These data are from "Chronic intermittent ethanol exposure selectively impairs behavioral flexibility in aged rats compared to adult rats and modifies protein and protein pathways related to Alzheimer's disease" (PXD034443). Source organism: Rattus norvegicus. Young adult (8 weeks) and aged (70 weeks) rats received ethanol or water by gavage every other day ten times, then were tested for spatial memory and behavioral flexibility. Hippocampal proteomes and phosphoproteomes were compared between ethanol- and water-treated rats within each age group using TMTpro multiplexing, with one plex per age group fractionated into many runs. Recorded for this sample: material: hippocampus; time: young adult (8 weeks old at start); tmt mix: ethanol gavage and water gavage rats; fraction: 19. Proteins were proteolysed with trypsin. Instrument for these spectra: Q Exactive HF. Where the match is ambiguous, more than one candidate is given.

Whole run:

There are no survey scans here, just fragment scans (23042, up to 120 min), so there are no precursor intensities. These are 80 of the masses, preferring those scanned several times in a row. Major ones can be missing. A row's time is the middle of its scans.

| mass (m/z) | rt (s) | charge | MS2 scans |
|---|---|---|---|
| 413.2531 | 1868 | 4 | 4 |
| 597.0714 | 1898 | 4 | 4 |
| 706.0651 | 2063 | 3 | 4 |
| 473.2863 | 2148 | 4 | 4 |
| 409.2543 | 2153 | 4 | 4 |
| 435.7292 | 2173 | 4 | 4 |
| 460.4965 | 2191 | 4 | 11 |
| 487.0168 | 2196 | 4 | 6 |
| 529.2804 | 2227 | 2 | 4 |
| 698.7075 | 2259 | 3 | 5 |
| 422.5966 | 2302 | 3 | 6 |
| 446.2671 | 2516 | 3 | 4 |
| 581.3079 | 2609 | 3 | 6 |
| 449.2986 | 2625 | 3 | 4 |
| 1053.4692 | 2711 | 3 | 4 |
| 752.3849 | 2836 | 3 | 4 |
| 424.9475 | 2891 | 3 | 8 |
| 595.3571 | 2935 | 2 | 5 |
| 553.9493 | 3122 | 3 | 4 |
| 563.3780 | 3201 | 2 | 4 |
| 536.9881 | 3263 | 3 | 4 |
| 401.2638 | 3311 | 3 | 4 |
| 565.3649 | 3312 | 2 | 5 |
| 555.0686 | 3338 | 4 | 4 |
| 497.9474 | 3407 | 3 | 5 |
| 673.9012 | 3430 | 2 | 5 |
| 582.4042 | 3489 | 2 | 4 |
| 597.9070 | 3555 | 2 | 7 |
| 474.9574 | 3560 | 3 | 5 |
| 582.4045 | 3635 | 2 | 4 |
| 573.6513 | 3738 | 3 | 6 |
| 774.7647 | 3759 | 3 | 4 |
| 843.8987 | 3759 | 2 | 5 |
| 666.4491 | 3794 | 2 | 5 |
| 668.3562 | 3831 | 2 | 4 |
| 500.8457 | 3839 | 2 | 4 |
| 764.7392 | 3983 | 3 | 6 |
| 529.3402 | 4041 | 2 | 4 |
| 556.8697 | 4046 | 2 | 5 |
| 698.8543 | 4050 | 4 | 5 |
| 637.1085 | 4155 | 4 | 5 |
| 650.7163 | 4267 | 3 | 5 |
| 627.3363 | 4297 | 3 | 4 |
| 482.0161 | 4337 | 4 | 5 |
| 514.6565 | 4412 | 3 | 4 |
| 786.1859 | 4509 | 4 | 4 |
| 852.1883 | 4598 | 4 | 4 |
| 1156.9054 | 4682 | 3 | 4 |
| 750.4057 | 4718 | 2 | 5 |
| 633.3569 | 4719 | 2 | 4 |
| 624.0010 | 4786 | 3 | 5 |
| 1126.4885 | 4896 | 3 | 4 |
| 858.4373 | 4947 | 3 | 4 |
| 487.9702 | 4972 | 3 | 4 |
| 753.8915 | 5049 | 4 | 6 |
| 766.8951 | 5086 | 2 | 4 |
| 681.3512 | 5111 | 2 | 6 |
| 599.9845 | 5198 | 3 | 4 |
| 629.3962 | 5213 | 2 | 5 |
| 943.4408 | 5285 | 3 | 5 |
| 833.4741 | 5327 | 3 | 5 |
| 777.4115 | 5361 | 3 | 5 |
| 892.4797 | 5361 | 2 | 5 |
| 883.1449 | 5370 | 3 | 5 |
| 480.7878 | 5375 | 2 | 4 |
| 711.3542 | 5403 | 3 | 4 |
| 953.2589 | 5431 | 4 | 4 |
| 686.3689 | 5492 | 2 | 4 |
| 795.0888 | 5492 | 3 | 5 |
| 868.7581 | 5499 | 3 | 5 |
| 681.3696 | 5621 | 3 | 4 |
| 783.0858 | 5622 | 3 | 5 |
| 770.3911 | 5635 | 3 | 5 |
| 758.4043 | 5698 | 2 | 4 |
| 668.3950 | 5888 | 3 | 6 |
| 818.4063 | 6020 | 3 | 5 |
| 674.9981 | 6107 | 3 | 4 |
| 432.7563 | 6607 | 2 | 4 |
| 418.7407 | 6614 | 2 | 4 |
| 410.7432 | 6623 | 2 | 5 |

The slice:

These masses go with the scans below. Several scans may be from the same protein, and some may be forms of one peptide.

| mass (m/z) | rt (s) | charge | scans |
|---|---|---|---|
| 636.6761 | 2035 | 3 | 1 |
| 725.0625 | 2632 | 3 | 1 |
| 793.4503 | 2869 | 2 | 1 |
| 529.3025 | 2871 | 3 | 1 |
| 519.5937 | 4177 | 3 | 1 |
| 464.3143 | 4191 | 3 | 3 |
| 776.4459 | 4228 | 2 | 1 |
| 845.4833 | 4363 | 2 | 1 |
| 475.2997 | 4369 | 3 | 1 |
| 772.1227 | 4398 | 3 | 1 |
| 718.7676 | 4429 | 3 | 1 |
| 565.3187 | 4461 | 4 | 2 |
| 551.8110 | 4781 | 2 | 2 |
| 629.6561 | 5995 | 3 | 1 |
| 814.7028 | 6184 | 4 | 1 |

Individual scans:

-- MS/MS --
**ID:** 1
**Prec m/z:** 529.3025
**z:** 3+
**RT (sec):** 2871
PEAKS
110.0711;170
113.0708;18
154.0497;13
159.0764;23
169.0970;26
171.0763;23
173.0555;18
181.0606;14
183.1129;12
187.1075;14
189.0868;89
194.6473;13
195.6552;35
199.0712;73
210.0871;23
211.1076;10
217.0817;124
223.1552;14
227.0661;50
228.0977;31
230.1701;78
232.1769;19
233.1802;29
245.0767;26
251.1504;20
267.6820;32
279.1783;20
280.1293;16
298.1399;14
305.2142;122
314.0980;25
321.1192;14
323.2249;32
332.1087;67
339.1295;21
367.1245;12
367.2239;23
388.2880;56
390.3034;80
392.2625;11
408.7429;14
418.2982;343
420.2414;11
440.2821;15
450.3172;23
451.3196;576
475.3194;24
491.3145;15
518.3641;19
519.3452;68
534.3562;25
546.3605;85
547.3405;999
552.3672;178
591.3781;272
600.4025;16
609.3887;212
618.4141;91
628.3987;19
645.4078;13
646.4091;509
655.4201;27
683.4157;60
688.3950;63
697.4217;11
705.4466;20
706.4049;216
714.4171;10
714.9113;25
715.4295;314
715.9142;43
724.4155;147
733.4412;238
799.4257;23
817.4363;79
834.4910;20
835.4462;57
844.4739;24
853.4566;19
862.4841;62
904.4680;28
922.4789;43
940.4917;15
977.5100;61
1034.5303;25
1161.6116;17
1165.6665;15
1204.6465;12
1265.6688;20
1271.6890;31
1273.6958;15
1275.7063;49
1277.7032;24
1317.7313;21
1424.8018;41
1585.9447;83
Annotation:
m/z 159.08: internal GT
m/z 169.10: internal VS-H2O
m/z 173.06: internal DG
m/z 187.11: internal VS
m/z 189.09: internal SE-CO
m/z 199.07: internal SE-H2O
m/z 217.08: internal SE
m/z 227.07: internal ED-H2O
m/z 245.08: internal ED
m/z 267.68: y2-H2O++
m/z 305.21: whole tag
m/z 314.10: internal SED-H2O
m/z 332.11: internal SED
m/z 390.30: a1
m/z 418.30: b1
m/z 451.32: y1
m/z 519.35: a2
m/z 534.36: y2-H2O
m/z 547.34: b2
m/z 552.37: y2
m/z 591.38: y3-H2O
m/z 609.39: y3
m/z 618.41: a3
m/z 628.40: b3-H2O
m/z 646.41: b3
m/z 705.45: a4
m/z 706.40: y4-H2O
m/z 715.43: b4-H2O
m/z 724.42: y4
m/z 733.44: b4
m/z 834.49: a5
m/z 835.45: y5-H2O
m/z 844.47: b5-H2O
m/z 853.46: y5
m/z 862.48: b5
m/z 922.48: y6-H2O
m/z 940.49: y6
m/z 977.51: b6
m/z 1034.53: b7
Match: [TMTpro]-IEVSEDGTK[TMTpro] 0.99
Source protein: Glia-derived nexin (Serpine2, P07092)

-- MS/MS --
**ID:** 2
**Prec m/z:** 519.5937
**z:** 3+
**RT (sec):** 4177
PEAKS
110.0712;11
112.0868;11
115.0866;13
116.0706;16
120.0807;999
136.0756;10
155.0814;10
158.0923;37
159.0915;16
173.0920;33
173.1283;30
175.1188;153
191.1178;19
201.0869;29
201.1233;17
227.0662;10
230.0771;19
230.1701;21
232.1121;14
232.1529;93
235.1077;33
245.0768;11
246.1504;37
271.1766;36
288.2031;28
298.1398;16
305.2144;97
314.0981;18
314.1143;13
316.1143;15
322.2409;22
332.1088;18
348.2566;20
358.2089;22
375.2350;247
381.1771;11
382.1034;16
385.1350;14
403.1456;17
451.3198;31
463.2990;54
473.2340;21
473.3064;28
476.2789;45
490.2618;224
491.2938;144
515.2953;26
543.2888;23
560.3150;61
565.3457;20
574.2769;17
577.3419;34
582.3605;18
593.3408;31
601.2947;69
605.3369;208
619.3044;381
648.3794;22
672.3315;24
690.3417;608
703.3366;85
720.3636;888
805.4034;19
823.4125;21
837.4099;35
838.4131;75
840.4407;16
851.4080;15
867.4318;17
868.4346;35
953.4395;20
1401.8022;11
Annotation:
m/z 112.09: imm(R-NH3)
m/z 120.08: imm(F)
m/z 158.09: y1-NH3
m/z 159.09: imm(W)
m/z 173.09: internal AE-CO
m/z 173.13: internal SL-CO
m/z 175.12: y1
m/z 201.09: internal AE
m/z 201.12: internal SL
m/z 227.07: internal ED-H2O
m/z 230.08: internal ND
m/z 245.08: internal ED
m/z 271.18: y2-NH3
m/z 288.20: y2
m/z 305.21: whole tag
m/z 314.10: internal EDS-H2O
m/z 316.11: internal AED
m/z 332.11: internal EDS
m/z 358.21: y3-NH3
m/z 375.24: y3
m/z 403.15: internal AEDS
m/z 463.30: a1
m/z 473.23: y4-NH3
m/z 490.26: y4
m/z 491.29: b1
m/z 577.34: a2
m/z 601.29: y5-H2O
m/z 605.34: b2
m/z 619.30: y5
m/z 672.33: y6-H2O
m/z 690.34: y6
m/z 703.34: b3-NH3
m/z 720.36: b3
m/z 837.41: y7
m/z 867.43: b4
Match: [TMTpro]-WNDFAEDSLR 0.99
Source protein: Dynamin-like GTPase OPA1, mitochondrial (Opa1, Q2TA68)

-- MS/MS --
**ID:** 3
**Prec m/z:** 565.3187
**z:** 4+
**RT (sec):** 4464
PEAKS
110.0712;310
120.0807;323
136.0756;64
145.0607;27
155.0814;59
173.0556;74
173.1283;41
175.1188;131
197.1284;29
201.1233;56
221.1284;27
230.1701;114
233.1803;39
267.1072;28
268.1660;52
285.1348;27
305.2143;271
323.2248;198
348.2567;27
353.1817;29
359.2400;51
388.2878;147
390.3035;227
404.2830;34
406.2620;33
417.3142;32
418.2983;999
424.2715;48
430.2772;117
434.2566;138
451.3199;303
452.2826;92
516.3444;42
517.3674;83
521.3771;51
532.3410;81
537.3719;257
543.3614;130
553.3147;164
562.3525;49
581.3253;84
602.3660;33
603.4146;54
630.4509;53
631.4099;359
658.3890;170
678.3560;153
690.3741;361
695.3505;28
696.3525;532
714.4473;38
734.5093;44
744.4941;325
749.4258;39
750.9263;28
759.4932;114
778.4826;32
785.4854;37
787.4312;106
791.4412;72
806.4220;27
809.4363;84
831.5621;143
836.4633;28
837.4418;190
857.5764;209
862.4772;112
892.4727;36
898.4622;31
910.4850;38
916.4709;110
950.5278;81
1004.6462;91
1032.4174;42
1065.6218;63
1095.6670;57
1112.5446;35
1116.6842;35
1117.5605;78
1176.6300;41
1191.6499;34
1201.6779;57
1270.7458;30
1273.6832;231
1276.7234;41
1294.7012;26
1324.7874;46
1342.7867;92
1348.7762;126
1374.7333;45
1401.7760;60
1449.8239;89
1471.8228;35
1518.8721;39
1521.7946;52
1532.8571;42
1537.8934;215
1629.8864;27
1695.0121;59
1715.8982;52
Annotation:
m/z 120.08: imm(F)
m/z 175.12: y1
m/z 305.21: whole tag
m/z 359.24: y3
m/z 406.26: a1
m/z 430.28: y4
m/z 434.26: b1
m/z 543.36: y5
m/z 581.33: b2
m/z 658.39: y6
m/z 696.35: b3
m/z 787.43: y7
m/z 806.42: internal K[TMTpro]EED
m/z 809.44: b4
m/z 892.47: b5-H2O
m/z 898.46: y8-H2O
m/z 910.49: b5
m/z 916.47: y8
m/z 1324.79: b6-H2O
m/z 1342.79: b6
m/z 1348.78: y9
m/z 1449.82: y10
m/z 1471.82: b7
m/z 1715.90: b9
Match: [TMTpro]-EFDLTK[TMTpro]EEDLAALR 0.99
Source protein: Dynamin-like GTPase OPA1, mitochondrial (Opa1, Q2TA68)

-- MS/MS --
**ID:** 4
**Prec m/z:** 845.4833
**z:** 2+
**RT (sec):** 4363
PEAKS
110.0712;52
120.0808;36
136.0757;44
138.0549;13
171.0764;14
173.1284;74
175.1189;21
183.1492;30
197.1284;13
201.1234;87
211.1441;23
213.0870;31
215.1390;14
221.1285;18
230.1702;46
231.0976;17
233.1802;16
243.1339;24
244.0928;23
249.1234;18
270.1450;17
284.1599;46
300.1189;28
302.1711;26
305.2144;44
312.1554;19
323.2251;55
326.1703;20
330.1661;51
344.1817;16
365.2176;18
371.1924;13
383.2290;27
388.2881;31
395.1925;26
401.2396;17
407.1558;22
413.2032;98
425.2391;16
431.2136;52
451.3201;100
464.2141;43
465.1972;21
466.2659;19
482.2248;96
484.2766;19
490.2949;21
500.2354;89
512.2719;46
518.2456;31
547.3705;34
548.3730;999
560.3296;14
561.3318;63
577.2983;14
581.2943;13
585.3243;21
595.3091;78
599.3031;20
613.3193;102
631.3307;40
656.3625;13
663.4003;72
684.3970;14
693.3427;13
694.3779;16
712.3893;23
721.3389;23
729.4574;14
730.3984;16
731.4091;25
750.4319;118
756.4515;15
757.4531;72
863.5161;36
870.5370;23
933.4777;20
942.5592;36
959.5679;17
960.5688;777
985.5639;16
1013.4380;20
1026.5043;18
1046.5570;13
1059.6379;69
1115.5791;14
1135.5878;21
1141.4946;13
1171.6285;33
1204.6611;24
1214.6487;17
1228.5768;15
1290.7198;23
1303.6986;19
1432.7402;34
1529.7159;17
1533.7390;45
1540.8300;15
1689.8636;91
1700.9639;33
Annotation:
m/z 173.13: a2
m/z 183.15: internal PL-CO
m/z 197.13: internal VP
m/z 201.12: b2
m/z 211.14: internal PL
m/z 213.09: internal DP
m/z 215.14: internal LE-CO
m/z 231.10: internal ET
m/z 243.13: internal LE
m/z 300.12: internal SDP
m/z 302.17: a3
m/z 305.21: whole tag
m/z 312.16: b3-H2O
m/z 326.17: internal LET-H2O
m/z 330.17: b3
m/z 344.18: internal LET
m/z 401.24: internal TSLV
m/z 413.20: b4-H2O
m/z 431.21: b4
m/z 451.32: y1
m/z 500.24: b5-H2O
m/z 518.25: b5
m/z 548.37: y2
m/z 613.32: b6-H2O
m/z 631.33: b6
m/z 663.40: y3
m/z 712.39: b7-H2O
m/z 730.40: b7
m/z 750.43: y4
m/z 863.52: y5
m/z 942.56: y6-H2O
m/z 960.57: y6
m/z 1059.64: y7
Match: SLETSLVPLSDPK[TMTpro] 0.99
Source protein: Galactokinase (Galk1, A0A8I6ARU6)

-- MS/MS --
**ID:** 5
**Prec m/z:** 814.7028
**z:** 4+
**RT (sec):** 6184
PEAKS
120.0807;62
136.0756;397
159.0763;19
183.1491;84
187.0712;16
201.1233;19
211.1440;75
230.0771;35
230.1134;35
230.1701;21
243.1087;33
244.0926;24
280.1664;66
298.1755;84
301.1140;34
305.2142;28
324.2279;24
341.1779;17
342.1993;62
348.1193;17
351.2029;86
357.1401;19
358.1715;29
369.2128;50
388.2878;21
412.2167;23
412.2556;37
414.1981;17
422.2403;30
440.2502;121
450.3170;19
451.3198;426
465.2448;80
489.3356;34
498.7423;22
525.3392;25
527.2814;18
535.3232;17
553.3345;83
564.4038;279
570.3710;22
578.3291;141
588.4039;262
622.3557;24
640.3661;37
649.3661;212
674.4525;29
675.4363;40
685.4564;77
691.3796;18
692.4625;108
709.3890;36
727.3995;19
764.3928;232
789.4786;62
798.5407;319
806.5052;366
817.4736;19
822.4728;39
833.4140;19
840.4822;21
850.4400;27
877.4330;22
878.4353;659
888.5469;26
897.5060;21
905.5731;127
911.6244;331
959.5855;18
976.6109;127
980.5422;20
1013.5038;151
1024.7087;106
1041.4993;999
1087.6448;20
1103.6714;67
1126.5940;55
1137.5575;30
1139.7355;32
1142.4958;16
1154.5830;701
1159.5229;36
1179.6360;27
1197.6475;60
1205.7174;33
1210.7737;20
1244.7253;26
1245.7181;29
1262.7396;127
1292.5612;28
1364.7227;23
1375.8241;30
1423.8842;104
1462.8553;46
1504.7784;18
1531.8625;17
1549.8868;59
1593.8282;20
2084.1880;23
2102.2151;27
Annotation:
m/z 136.08: imm(Y)
m/z 159.08: internal SA
m/z 183.15: internal IP-CO
m/z 187.07: internal AD
m/z 201.12: internal LS
m/z 211.14: internal IP
m/z 230.08: internal DN
m/z 230.11: internal TQ
m/z 243.11: internal NQ
m/z 280.17: internal PLS-H2O
m/z 298.18: internal PLS
m/z 301.11: internal ADN
m/z 305.21: whole tag
m/z 324.23: internal IPL
m/z 358.17: internal GTQA
m/z 369.21: internal PLSA
m/z 414.20: internal LADN
m/z 440.25: internal PLSAA
m/z 451.32: y1
m/z 465.24: b1
m/z 553.33: internal PLSAAL
m/z 564.40: y2
m/z 578.33: b2
m/z 649.37: b3
m/z 674.45: y3-H2O
m/z 675.44: y3-NH3
m/z 692.46: y3
m/z 764.39: b4
m/z 789.48: y4-NH3
m/z 806.51: y4
m/z 850.44: a5
m/z 878.44: b5
m/z 888.55: y5-NH3
m/z 905.57: y5
m/z 959.59: y6-NH3
m/z 976.61: y6
m/z 1013.50: a6
m/z 1041.50: b6
m/z 1087.64: y7-NH3
m/z 1126.59: a7
m/z 1137.56: b7-NH3
m/z 1154.58: b7
m/z 1205.72: y8
m/z 1244.73: y9-H2O
m/z 1245.72: y9-NH3
m/z 1262.74: y9
m/z 1364.72: b9
m/z 1375.82: y10
m/z 1462.86: y11
m/z 1504.78: b11-H2O
m/z 1531.86: y12-H2O
m/z 1549.89: y12
m/z 1593.83: b12
m/z 2084.19: y18-H2O
m/z 2102.22: y18
Match: [TMTpro]-C[Carbamidomethyl]LADNYIPLSAALSSLGTQAVNQLK[TMTpro] 0.99
Source protein: Sorting nexin (Snx32, F1LU14)

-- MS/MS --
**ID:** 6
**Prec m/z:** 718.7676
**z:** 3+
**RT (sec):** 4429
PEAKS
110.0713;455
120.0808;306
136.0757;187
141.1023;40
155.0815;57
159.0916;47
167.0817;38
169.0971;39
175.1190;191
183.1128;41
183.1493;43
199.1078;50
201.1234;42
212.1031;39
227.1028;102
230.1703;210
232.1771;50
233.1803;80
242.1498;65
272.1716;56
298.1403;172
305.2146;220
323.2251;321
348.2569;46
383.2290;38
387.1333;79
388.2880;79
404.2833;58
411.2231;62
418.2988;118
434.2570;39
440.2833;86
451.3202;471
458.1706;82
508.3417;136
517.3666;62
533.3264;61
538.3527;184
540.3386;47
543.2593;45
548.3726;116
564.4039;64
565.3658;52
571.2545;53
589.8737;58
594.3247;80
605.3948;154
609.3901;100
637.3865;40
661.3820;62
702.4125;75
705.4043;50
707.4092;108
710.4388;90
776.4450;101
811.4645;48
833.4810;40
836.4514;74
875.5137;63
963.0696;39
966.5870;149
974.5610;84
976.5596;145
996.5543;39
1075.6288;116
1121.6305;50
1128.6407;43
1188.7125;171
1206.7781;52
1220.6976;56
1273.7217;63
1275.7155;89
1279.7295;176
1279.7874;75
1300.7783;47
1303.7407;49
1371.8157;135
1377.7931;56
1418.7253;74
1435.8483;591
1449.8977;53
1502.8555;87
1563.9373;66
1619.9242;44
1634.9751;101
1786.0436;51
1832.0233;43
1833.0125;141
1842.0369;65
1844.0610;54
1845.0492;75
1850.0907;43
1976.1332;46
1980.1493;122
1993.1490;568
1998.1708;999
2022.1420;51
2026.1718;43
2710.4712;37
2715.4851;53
Annotation:
m/z 120.08: imm(F)
m/z 175.12: y1
m/z 305.21: whole tag
m/z 540.34: b4++
m/z 589.87: b5++
m/z 705.40: y6
m/z 776.45: y7
m/z 875.51: y8
m/z 966.59: b3
m/z 976.56: y9
m/z 1075.63: y10
m/z 1188.71: y11
m/z 1279.79: b6
m/z 1303.74: y12
m/z 1449.90: b8
m/z 1563.94: b9
m/z 1634.98: b10
Match: [TMTpro]-NK[TMTpro]DIVTVANAVFVR 0.99
Source protein: Glia-derived nexin (Serpine2, P07092)

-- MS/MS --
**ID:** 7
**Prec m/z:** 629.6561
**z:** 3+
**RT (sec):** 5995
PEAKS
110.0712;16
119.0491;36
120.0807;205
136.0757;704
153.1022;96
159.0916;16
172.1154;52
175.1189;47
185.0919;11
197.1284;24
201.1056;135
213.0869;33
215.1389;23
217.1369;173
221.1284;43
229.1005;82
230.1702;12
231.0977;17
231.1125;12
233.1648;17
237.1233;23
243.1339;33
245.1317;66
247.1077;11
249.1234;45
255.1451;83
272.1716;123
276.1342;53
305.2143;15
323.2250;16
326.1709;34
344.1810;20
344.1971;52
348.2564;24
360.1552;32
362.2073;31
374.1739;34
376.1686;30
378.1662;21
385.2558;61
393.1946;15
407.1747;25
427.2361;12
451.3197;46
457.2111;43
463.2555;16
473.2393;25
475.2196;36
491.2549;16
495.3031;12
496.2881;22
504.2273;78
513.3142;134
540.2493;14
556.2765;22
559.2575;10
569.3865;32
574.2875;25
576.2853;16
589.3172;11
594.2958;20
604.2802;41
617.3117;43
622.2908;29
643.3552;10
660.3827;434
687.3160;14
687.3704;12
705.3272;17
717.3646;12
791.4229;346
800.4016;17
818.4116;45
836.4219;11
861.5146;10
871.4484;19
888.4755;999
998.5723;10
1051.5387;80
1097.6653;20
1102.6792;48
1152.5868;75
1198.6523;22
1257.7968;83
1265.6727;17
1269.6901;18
Annotation:
m/z 120.08: imm(F)
m/z 136.08: imm(Y)
m/z 175.12: y1
m/z 197.13: internal LT-H2O
m/z 201.11: internal PM-CO
m/z 213.09: internal ET-H2O
m/z 215.14: internal LT
m/z 217.14: a2
m/z 221.13: internal TF-CO
m/z 229.10: internal PM
m/z 231.10: internal ET
m/z 231.11: internal TF-H2O
m/z 243.13: internal LE
m/z 245.13: b2
m/z 249.12: internal TF
m/z 255.15: y2-NH3
m/z 272.17: y2
m/z 276.13: internal FQ
m/z 326.17: internal LET-H2O
m/z 344.18: internal LET
m/z 344.20: internal TFL-H2O
m/z 360.16: internal ETF-H2O
m/z 362.21: internal TFL
m/z 374.17: b3
m/z 376.17: internal PMF
m/z 378.17: internal ETF
m/z 385.26: y3
m/z 407.17: internal MFQ
m/z 457.21: b4-H2O
m/z 463.26: internal TFLT
m/z 475.22: b4
m/z 495.30: y4-H2O
m/z 496.29: y4-NH3
m/z 504.23: internal PMFQ
m/z 513.31: y4
m/z 594.30: a5
m/z 604.28: b5-H2O
m/z 617.31: internal PMFQI
m/z 622.29: b5
m/z 643.36: y5-NH3
m/z 660.38: y5
m/z 717.36: b6-H2O
m/z 791.42: y6
m/z 818.41: b7-H2O
m/z 836.42: b7
m/z 871.45: y7-NH3
m/z 888.48: y7
m/z 1051.54: y8
m/z 1152.59: y9
m/z 1265.67: y10
Match: MLETFLTYPMFQIPR 0.99
Source protein: Ras-specific guanine nucleotide-releasing factor 2 (Rasgrf2, Q99JE4)

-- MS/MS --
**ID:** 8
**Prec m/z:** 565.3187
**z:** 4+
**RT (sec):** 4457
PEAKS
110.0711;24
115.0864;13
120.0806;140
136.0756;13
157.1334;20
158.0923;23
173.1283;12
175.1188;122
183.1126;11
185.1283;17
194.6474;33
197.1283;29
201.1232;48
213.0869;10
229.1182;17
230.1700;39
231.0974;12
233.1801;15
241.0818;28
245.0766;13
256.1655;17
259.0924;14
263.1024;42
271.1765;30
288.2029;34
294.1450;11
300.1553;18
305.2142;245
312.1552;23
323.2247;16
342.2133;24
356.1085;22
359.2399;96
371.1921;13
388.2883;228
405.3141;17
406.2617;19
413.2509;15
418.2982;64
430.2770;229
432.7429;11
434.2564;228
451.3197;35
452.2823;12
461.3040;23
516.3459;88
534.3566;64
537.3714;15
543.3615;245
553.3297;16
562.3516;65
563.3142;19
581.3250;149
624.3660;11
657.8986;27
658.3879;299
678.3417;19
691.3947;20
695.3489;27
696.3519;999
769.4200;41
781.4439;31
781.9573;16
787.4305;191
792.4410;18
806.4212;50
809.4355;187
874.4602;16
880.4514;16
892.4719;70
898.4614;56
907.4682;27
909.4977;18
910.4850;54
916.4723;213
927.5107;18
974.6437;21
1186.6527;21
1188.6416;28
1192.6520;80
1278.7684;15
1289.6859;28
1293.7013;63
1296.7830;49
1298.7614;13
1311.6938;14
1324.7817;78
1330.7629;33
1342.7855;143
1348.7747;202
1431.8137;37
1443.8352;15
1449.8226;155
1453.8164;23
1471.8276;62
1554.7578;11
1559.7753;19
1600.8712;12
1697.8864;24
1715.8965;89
Same precursor as scan 3 and at about the same time. Recurring here: scan 3's y3, y4, y5, y6, y7, y8, y9 and y10.
Annotation:
m/z 120.08: imm(F)
m/z 157.13: internal LA-CO
m/z 158.09: y1-NH3
m/z 175.12: y1
m/z 185.13: internal LA
m/z 201.12: internal DL-CO
m/z 229.12: internal DL
m/z 231.10: internal EE-CO
m/z 241.08: internal EE-H2O
m/z 245.08: internal ED
m/z 256.17: internal LAA
m/z 259.09: internal EE
m/z 263.10: internal FD
m/z 271.18: y2-NH3
m/z 288.20: y2
m/z 300.16: internal DLA
m/z 305.21: whole tag
m/z 342.21: y3-NH3
m/z 359.24: y3
m/z 371.19: internal DLAA
m/z 406.26: a1
m/z 413.25: y4-NH3
m/z 430.28: y4
m/z 434.26: b1
m/z 516.35: internal TK[TMTpro]-H2O
m/z 534.36: internal TK[TMTpro]
m/z 543.36: y5
m/z 553.33: a2
m/z 562.35: internal K[TMTpro]E
m/z 563.31: b2-H2O
m/z 581.33: b2
m/z 658.39: y6
m/z 678.34: b3-H2O
m/z 691.39: internal K[TMTpro]EE
m/z 696.35: b3
m/z 769.42: y7-H2O
m/z 781.44: a4
m/z 781.96: y11++
m/z 787.43: y7
m/z 792.44: internal TK[TMTpro]EE
m/z 806.42: internal K[TMTpro]EED
m/z 809.44: b4
m/z 892.47: b5-H2O
m/z 898.46: y8-H2O
m/z 910.49: b5
m/z 916.47: y8
m/z 1324.78: b6-H2O
m/z 1330.76: y9-H2O
m/z 1342.79: b6
m/z 1348.77: y9
m/z 1431.81: y10-H2O
m/z 1443.84: a7
m/z 1449.82: y10
m/z 1453.82: b7-H2O
m/z 1471.83: b7
m/z 1600.87: b8
m/z 1697.89: b9-H2O
m/z 1715.90: b9
Match: [TMTpro]-EFDLTK[TMTpro]EEDLAALR 0.99
Source protein: Dynamin-like GTPase OPA1, mitochondrial (Opa1, Q2TA68)

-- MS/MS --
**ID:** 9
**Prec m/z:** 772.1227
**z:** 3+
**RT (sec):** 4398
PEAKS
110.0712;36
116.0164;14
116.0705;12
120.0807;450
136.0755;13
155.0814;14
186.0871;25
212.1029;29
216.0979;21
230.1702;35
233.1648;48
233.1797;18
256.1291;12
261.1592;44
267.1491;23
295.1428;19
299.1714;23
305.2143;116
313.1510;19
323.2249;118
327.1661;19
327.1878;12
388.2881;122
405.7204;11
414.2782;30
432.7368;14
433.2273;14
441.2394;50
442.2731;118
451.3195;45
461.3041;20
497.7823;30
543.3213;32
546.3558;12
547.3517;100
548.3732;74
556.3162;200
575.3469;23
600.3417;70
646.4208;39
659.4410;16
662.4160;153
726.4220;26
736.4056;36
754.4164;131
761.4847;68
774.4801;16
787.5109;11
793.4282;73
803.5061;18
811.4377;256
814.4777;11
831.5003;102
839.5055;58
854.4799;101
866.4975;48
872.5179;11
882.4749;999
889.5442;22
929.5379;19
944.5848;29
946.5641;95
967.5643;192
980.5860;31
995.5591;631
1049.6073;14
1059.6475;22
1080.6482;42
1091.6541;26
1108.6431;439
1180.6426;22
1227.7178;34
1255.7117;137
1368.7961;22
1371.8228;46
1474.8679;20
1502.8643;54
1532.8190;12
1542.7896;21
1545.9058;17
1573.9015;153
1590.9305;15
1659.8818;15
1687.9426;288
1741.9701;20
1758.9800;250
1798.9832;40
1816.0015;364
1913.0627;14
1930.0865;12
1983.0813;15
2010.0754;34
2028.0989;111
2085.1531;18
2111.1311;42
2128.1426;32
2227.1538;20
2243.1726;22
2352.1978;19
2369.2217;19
Annotation:
m/z 110.07: imm(H)
m/z 116.07: y1
m/z 120.08: imm(F)
m/z 186.09: internal GQ
m/z 212.10: internal NP
m/z 233.16: internal LF-CO
m/z 256.13: internal PTG
m/z 261.16: internal LF
m/z 295.14: internal NPT-H2O
m/z 299.17: internal LGQ
m/z 305.21: whole tag
m/z 313.15: internal NPT
m/z 327.17: internal PTGA
m/z 327.19: b3++
m/z 414.28: a1
m/z 432.74: b6-H2O++
m/z 433.23: b6-NH3++
m/z 442.27: b1
m/z 547.35: internal NK[TMTpro]
m/z 548.37: y2
m/z 556.32: b2
m/z 646.42: internal VNK[TMTpro]
m/z 662.42: y3
m/z 726.42: a4
m/z 736.41: b4-H2O
m/z 754.42: b4
m/z 761.48: y4
m/z 774.48: internal QVNK[TMTpro]
m/z 793.43: b5-H2O
m/z 811.44: b5
m/z 831.50: y13++
m/z 854.48: a6
m/z 872.52: y5-NH3
m/z 882.47: b6
m/z 889.54: y5
m/z 929.54: y6-NH3
m/z 946.56: y6
m/z 967.56: a7
m/z 995.56: b7
m/z 1059.65: y7
m/z 1080.65: a8
m/z 1108.64: b8
m/z 1227.72: a9
m/z 1255.71: b9
m/z 1368.80: b10
Match: [TMTpro]-HNPTGAILFLGQVNK[TMTpro]P 0.99
Source protein: Glia-derived nexin (Serpine2, P07092)

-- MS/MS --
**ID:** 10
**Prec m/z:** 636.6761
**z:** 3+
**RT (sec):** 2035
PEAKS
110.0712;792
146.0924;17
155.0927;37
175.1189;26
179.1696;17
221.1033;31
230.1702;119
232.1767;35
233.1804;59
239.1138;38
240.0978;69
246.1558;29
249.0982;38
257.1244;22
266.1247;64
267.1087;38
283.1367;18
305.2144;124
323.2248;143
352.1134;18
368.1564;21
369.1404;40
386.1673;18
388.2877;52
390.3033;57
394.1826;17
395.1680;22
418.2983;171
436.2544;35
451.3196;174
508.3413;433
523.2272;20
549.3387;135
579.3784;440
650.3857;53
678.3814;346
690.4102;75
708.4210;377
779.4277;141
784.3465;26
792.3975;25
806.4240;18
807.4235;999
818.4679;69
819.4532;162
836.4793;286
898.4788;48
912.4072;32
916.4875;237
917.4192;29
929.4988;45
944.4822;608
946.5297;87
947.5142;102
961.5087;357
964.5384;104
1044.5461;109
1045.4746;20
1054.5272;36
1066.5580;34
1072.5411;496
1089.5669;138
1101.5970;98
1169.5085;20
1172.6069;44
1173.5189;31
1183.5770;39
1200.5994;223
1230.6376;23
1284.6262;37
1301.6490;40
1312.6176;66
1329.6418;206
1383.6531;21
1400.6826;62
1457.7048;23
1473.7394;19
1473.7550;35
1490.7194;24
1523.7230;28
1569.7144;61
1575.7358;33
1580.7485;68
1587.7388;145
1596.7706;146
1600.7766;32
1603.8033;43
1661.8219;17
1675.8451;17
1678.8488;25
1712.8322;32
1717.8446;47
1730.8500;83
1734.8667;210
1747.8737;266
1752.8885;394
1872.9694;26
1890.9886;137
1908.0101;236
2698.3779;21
Annotation:
m/z 110.07: imm(H)
m/z 239.11: internal EH-CO
m/z 249.10: internal EH-H2O
m/z 257.12: internal QQ
m/z 266.12: internal HQ
m/z 267.11: internal EH
m/z 305.21: whole tag
m/z 368.16: internal QQE-H2O
m/z 386.17: internal QQE
m/z 390.30: a1
m/z 394.18: internal HQQ
m/z 395.17: internal EHQ
m/z 418.30: b1
m/z 451.32: y1
m/z 508.34: y2
m/z 523.23: internal EHQQ
m/z 549.34: b2
m/z 579.38: y3
m/z 650.39: a3
m/z 678.38: b3
m/z 690.41: y4-H2O
m/z 708.42: y4
m/z 779.43: a4
m/z 807.42: b4
m/z 818.47: y5-H2O
m/z 819.45: y5-NH3
m/z 836.48: y5
m/z 916.49: a5
m/z 944.48: b5
m/z 946.53: y6-H2O
m/z 947.51: y6-NH3
m/z 964.54: y6
m/z 1044.55: a6
m/z 1054.53: b6-H2O
m/z 1072.54: b6
m/z 1101.60: y7
m/z 1172.61: a7
m/z 1183.58: b7-NH3
m/z 1200.60: b7
m/z 1230.64: y8
m/z 1301.65: a8
m/z 1312.62: b8-NH3
m/z 1329.64: b8
m/z 1383.65: b9-NH3
m/z 1400.68: b9
m/z 1457.70: b10
m/z 1490.72: y10
m/z 1908.01: precursor
Match: [TMTpro]-IMEEHQQEAGK[TMTpro] 0.99
Source protein: Sorting nexin (Snx32, F1LU14)

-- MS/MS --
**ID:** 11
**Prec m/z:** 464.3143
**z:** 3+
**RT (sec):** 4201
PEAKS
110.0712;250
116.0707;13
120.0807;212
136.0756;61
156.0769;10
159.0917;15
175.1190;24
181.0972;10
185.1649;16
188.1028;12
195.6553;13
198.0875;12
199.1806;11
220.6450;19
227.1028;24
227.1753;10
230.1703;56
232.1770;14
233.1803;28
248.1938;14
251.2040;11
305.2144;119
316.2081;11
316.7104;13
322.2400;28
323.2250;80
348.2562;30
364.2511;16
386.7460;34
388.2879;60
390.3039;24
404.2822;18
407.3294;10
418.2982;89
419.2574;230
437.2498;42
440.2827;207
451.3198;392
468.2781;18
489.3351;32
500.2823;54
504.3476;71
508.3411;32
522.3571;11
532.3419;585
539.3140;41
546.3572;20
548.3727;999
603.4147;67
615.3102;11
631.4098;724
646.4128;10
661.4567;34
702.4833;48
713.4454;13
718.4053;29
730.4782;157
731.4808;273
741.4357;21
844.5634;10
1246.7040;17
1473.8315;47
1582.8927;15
Annotation:
m/z 305.21: whole tag
m/z 419.26: b1
m/z 451.32: y1
m/z 504.35: a2
m/z 532.34: b2
m/z 548.37: y2
m/z 603.41: a3
m/z 631.41: b3
m/z 661.46: y3
m/z 702.48: a4
m/z 713.45: b4-NH3
m/z 730.48: b4
Match: [TMTpro]-NLVVIPK[TMTpro] 0.99
Source protein: Aldo-keto reductase family 1 member B1 (Akr1b1, P07943)

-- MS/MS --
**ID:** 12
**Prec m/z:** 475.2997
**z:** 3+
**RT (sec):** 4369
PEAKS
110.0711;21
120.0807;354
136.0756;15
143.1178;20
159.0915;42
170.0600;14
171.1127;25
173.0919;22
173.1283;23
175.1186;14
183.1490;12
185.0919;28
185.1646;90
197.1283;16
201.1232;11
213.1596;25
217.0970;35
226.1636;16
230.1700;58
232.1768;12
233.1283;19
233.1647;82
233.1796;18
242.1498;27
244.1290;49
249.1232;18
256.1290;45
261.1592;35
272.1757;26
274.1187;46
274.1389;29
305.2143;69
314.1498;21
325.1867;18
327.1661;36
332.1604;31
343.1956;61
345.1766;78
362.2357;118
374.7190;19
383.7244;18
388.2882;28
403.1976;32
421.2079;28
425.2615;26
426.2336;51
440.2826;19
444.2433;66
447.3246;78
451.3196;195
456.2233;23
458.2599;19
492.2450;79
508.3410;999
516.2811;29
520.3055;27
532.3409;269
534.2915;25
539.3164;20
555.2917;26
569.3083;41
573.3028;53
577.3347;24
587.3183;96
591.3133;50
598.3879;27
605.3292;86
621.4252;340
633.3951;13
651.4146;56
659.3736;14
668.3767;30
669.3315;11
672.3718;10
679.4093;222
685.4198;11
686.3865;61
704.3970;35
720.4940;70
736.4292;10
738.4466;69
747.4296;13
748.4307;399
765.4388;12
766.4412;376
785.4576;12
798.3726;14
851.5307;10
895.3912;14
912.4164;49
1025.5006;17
Annotation:
m/z 120.08: imm(F)
m/z 143.12: internal AV-CO
m/z 171.11: internal AV
m/z 173.09: internal TA
m/z 185.16: internal VL-CO
m/z 213.16: internal VL
m/z 226.16: y1++
m/z 233.16: a2
m/z 242.15: internal AAV
m/z 244.13: internal TAA
m/z 249.12: internal FT
m/z 256.13: internal TTA-H2O
m/z 261.16: b2
m/z 274.14: internal TTA
m/z 305.21: whole tag
m/z 343.20: internal TAAV
m/z 345.18: internal TTAA
m/z 421.21: internal FTTA
m/z 451.32: y1
m/z 508.34: y2
m/z 516.28: b5-H2O
m/z 534.29: b5
m/z 577.33: a6
m/z 587.32: b6-H2O
m/z 605.33: b6
m/z 621.43: y3
m/z 686.39: b7-H2O
m/z 704.40: b7
m/z 720.49: y4
m/z 785.46: b8-H2O
Match: IFTTAAVVLGK[TMTpro] 0.99
Source protein: Ras-specific guanine nucleotide-releasing factor 2 (Rasgrf2, Q99JE4)

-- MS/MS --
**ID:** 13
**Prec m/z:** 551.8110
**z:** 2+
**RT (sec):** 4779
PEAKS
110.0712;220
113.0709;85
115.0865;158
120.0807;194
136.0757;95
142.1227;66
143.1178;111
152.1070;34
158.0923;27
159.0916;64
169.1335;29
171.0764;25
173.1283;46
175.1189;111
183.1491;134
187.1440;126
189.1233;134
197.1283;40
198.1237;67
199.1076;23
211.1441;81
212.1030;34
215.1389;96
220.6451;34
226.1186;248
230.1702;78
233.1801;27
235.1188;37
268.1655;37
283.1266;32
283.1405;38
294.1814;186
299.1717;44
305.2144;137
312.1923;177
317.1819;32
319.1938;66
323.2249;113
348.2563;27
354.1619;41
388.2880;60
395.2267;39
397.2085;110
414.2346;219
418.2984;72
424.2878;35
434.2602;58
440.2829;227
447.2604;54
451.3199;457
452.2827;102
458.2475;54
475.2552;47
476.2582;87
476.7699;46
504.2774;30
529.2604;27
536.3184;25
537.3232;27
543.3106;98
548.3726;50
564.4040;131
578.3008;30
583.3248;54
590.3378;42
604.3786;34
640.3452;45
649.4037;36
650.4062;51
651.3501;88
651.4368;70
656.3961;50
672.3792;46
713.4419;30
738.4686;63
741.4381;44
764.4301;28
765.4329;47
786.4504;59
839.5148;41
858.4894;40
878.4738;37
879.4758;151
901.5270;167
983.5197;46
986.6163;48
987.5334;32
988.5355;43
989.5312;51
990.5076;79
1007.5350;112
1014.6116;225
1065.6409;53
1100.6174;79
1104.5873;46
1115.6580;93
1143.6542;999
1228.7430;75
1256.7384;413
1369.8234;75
Annotation: none made
Match: unidentified

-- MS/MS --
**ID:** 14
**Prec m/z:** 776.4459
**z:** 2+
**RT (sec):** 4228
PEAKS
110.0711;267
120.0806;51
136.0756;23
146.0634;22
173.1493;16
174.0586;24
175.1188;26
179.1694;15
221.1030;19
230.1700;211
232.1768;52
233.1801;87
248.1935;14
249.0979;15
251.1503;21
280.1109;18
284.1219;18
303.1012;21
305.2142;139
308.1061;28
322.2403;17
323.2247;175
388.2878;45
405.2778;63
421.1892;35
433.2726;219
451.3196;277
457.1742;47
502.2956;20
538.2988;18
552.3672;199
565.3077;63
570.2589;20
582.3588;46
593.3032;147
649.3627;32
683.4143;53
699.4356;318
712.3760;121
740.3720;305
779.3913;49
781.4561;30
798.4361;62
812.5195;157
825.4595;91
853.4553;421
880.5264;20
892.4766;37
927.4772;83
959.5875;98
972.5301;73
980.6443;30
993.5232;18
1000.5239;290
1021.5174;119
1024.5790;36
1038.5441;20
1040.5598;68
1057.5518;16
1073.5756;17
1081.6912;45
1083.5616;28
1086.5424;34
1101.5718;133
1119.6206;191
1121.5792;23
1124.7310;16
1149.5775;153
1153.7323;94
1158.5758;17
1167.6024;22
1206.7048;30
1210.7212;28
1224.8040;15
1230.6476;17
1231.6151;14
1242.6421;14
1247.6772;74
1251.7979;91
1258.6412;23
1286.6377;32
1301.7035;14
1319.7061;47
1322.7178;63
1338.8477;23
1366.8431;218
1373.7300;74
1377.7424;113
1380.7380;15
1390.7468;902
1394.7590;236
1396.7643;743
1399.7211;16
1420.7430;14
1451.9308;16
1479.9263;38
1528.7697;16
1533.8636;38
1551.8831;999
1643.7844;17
Annotation:
m/z 120.08: imm(F)
m/z 305.21: whole tag
m/z 405.28: a1
m/z 421.19: internal C[Carbamidomethyl]FL
m/z 433.27: b1
m/z 451.32: y1
m/z 552.37: y2
m/z 565.31: a2
m/z 593.30: b2
m/z 699.44: y3
m/z 712.38: a3
m/z 740.37: b3
m/z 812.52: y4
m/z 825.46: a4
m/z 853.46: b4
m/z 959.59: y5
m/z 972.53: a5
m/z 1000.52: b5
m/z 1073.58: a6
m/z 1083.56: b6-H2O
m/z 1101.57: b6
m/z 1119.62: y6
m/z 1551.88: precursor
Match: [TMTpro]-QC[Carbamidomethyl]FLFTK[TMTpro] 0.99
Source protein: Ras-specific guanine nucleotide-releasing factor 2 (Rasgrf2, Q99JE4)

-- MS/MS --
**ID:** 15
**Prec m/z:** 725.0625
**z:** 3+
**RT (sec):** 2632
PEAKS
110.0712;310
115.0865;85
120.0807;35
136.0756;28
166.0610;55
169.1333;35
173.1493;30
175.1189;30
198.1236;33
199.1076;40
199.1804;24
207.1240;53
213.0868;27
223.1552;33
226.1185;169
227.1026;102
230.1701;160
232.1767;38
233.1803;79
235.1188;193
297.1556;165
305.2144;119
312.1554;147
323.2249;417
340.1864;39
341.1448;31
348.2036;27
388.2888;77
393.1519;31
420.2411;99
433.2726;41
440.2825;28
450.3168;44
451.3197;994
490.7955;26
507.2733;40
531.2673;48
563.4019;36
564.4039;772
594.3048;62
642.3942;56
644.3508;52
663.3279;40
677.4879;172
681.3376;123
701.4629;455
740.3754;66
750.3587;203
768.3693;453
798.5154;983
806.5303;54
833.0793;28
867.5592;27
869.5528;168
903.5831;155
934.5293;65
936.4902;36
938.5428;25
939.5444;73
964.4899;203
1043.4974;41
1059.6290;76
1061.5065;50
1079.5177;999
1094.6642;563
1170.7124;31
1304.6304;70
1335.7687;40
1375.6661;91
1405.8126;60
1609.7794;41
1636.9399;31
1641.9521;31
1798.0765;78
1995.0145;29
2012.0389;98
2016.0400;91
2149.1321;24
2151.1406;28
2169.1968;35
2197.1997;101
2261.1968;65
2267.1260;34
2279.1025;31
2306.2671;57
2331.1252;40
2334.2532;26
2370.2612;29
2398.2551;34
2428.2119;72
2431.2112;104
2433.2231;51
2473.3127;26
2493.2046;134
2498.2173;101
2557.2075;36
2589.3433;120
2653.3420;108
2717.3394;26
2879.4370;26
Annotation:
m/z 110.07: imm(H)
m/z 198.12: internal PQ-CO
m/z 207.12: internal PH-CO
m/z 213.09: internal DP
m/z 226.12: internal PQ
m/z 235.12: internal PH
m/z 297.16: internal PQA
m/z 305.21: whole tag
m/z 312.16: internal PVD
m/z 341.14: internal DPQ
m/z 348.20: internal PHI
m/z 420.24: b1
m/z 451.32: y1
m/z 490.80: y6-NH3++
m/z 507.27: b2
m/z 531.27: internal PQAPH
m/z 564.40: y2
m/z 594.30: b3
m/z 644.35: internal PQAPHI
m/z 663.33: b4-H2O
m/z 681.34: b4
m/z 701.46: y3
m/z 740.38: a5
m/z 750.36: b5-H2O
m/z 768.37: b5
m/z 798.52: y4
m/z 869.55: y5
m/z 936.49: a7
m/z 964.49: b7
m/z 1061.51: b8-H2O
m/z 1079.52: b8
m/z 1094.66: y7
m/z 1304.63: b10
m/z 1375.67: b11
m/z 1405.81: y10
m/z 1609.78: b13
Match: [TMTpro]-DSSSSPVDPQAPHIK[TMTpro] 0.99
Source protein: FERM, ARHGEF and pleckstrin domain-containing protein 2 (Farp2, D3ZFK8)

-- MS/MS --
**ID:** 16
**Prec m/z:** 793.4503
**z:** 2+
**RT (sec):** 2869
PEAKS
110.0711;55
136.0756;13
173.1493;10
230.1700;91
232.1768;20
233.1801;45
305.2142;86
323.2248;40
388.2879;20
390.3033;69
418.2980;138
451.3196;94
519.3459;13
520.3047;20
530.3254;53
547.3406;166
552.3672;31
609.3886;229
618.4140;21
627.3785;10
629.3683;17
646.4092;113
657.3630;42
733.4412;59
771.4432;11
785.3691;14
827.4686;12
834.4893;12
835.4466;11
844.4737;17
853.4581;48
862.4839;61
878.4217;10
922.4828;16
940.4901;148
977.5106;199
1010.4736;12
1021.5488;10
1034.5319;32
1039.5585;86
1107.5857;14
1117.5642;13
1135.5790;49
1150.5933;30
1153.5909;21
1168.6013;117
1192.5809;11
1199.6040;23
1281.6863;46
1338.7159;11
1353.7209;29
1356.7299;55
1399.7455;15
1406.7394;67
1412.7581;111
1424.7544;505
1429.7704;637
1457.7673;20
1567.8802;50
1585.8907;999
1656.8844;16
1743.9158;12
Same neutral mass as scan 1, at another charge and at about the same time. Shared peaks include scan 1's b5, b6, b7, y1, y2, y3, y5 and y6.
Annotation:
m/z 305.21: whole tag
m/z 390.30: a1
m/z 418.30: b1
m/z 451.32: y1
m/z 519.35: a2
m/z 547.34: b2
m/z 552.37: y2
m/z 609.39: y3
m/z 618.41: a3
m/z 646.41: b3
m/z 733.44: b4
m/z 834.49: a5
m/z 835.45: y5-H2O
m/z 844.47: b5-H2O
m/z 853.46: y5
m/z 862.48: b5
m/z 922.48: y6-H2O
m/z 940.49: y6
m/z 977.51: b6
m/z 1021.55: y7-H2O
m/z 1034.53: b7
m/z 1039.56: y7
m/z 1107.59: a8
m/z 1117.56: b8-H2O
m/z 1135.58: b8
m/z 1150.59: y8-H2O
m/z 1168.60: y8
m/z 1585.89: precursor
Match: [TMTpro]-IEVSEDGTK[TMTpro] 0.99
Source protein: Glia-derived nexin (Serpine2, P07092)

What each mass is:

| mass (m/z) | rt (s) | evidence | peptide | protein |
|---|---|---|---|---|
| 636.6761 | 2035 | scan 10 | [TMTpro]-IMEEHQQEAGK[TMTpro] | Snx32 |
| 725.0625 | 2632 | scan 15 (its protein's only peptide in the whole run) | [TMTpro]-DSSSSPVDPQAPHIK[TMTpro] | Farp2 (rests on one peptide) |
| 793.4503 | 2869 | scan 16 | [TMTpro]-IEVSEDGTK[TMTpro] | Serpine2 |
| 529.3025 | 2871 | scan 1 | [TMTpro]-IEVSEDGTK[TMTpro] | Serpine2 |
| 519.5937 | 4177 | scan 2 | [TMTpro]-WNDFAEDSLR | Opa1 |
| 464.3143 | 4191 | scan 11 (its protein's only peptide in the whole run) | [TMTpro]-NLVVIPK[TMTpro] | Akr1b1 (rests on one peptide) |
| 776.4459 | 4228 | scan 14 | [TMTpro]-QC[Carbamidomethyl]FLFTK[TMTpro] | Rasgrf2 |
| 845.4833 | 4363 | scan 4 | SLETSLVPLSDPK[TMTpro] | Galk1 |
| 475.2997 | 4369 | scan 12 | IFTTAAVVLGK[TMTpro] | Rasgrf2 |
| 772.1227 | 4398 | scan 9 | [TMTpro]-HNPTGAILFLGQVNK[TMTpro]P | Serpine2 |
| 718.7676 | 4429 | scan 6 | [TMTpro]-NK[TMTpro]DIVTVANAVFVR | Serpine2 |
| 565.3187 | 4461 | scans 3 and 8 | [TMTpro]-EFDLTK[TMTpro]EEDLAALR | Opa1 |
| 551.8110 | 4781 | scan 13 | no label | - |
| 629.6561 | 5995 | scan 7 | MLETFLTYPMFQIPR | Rasgrf2 |
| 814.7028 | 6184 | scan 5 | [TMTpro]-C[Carbamidomethyl]LADNYIPLSAALSSLGTQAVNQLK[TMTpro] | Snx32 |

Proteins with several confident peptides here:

- Scans 1, 6, 9 and 16: 3 peptides of Glia-derived nexin (Serpine2, P07092). These scans cover residues 104-117, 344-352 and 382-397 of its 397 residues.
- Scans 2, 3 and 8: 2 peptides of Dynamin-like GTPase OPA1, mitochondrial (Opa1, Q2TA68). These scans cover residues 347-360 and 714-723 of its 960 residues.
- Scans 5 and 10: 2 peptides of Sorting nexin (Snx32, F1LU14). These scans cover residues 7-17 and 245-269 of its 411 residues.
- Scans 7, 12 and 14: 3 peptides of Ras-specific guanine nucleotide-releasing factor 2 (Rasgrf2, Q99JE4). These scans cover residues 376-390, 494-500 and 671-681 of its 1190 residues.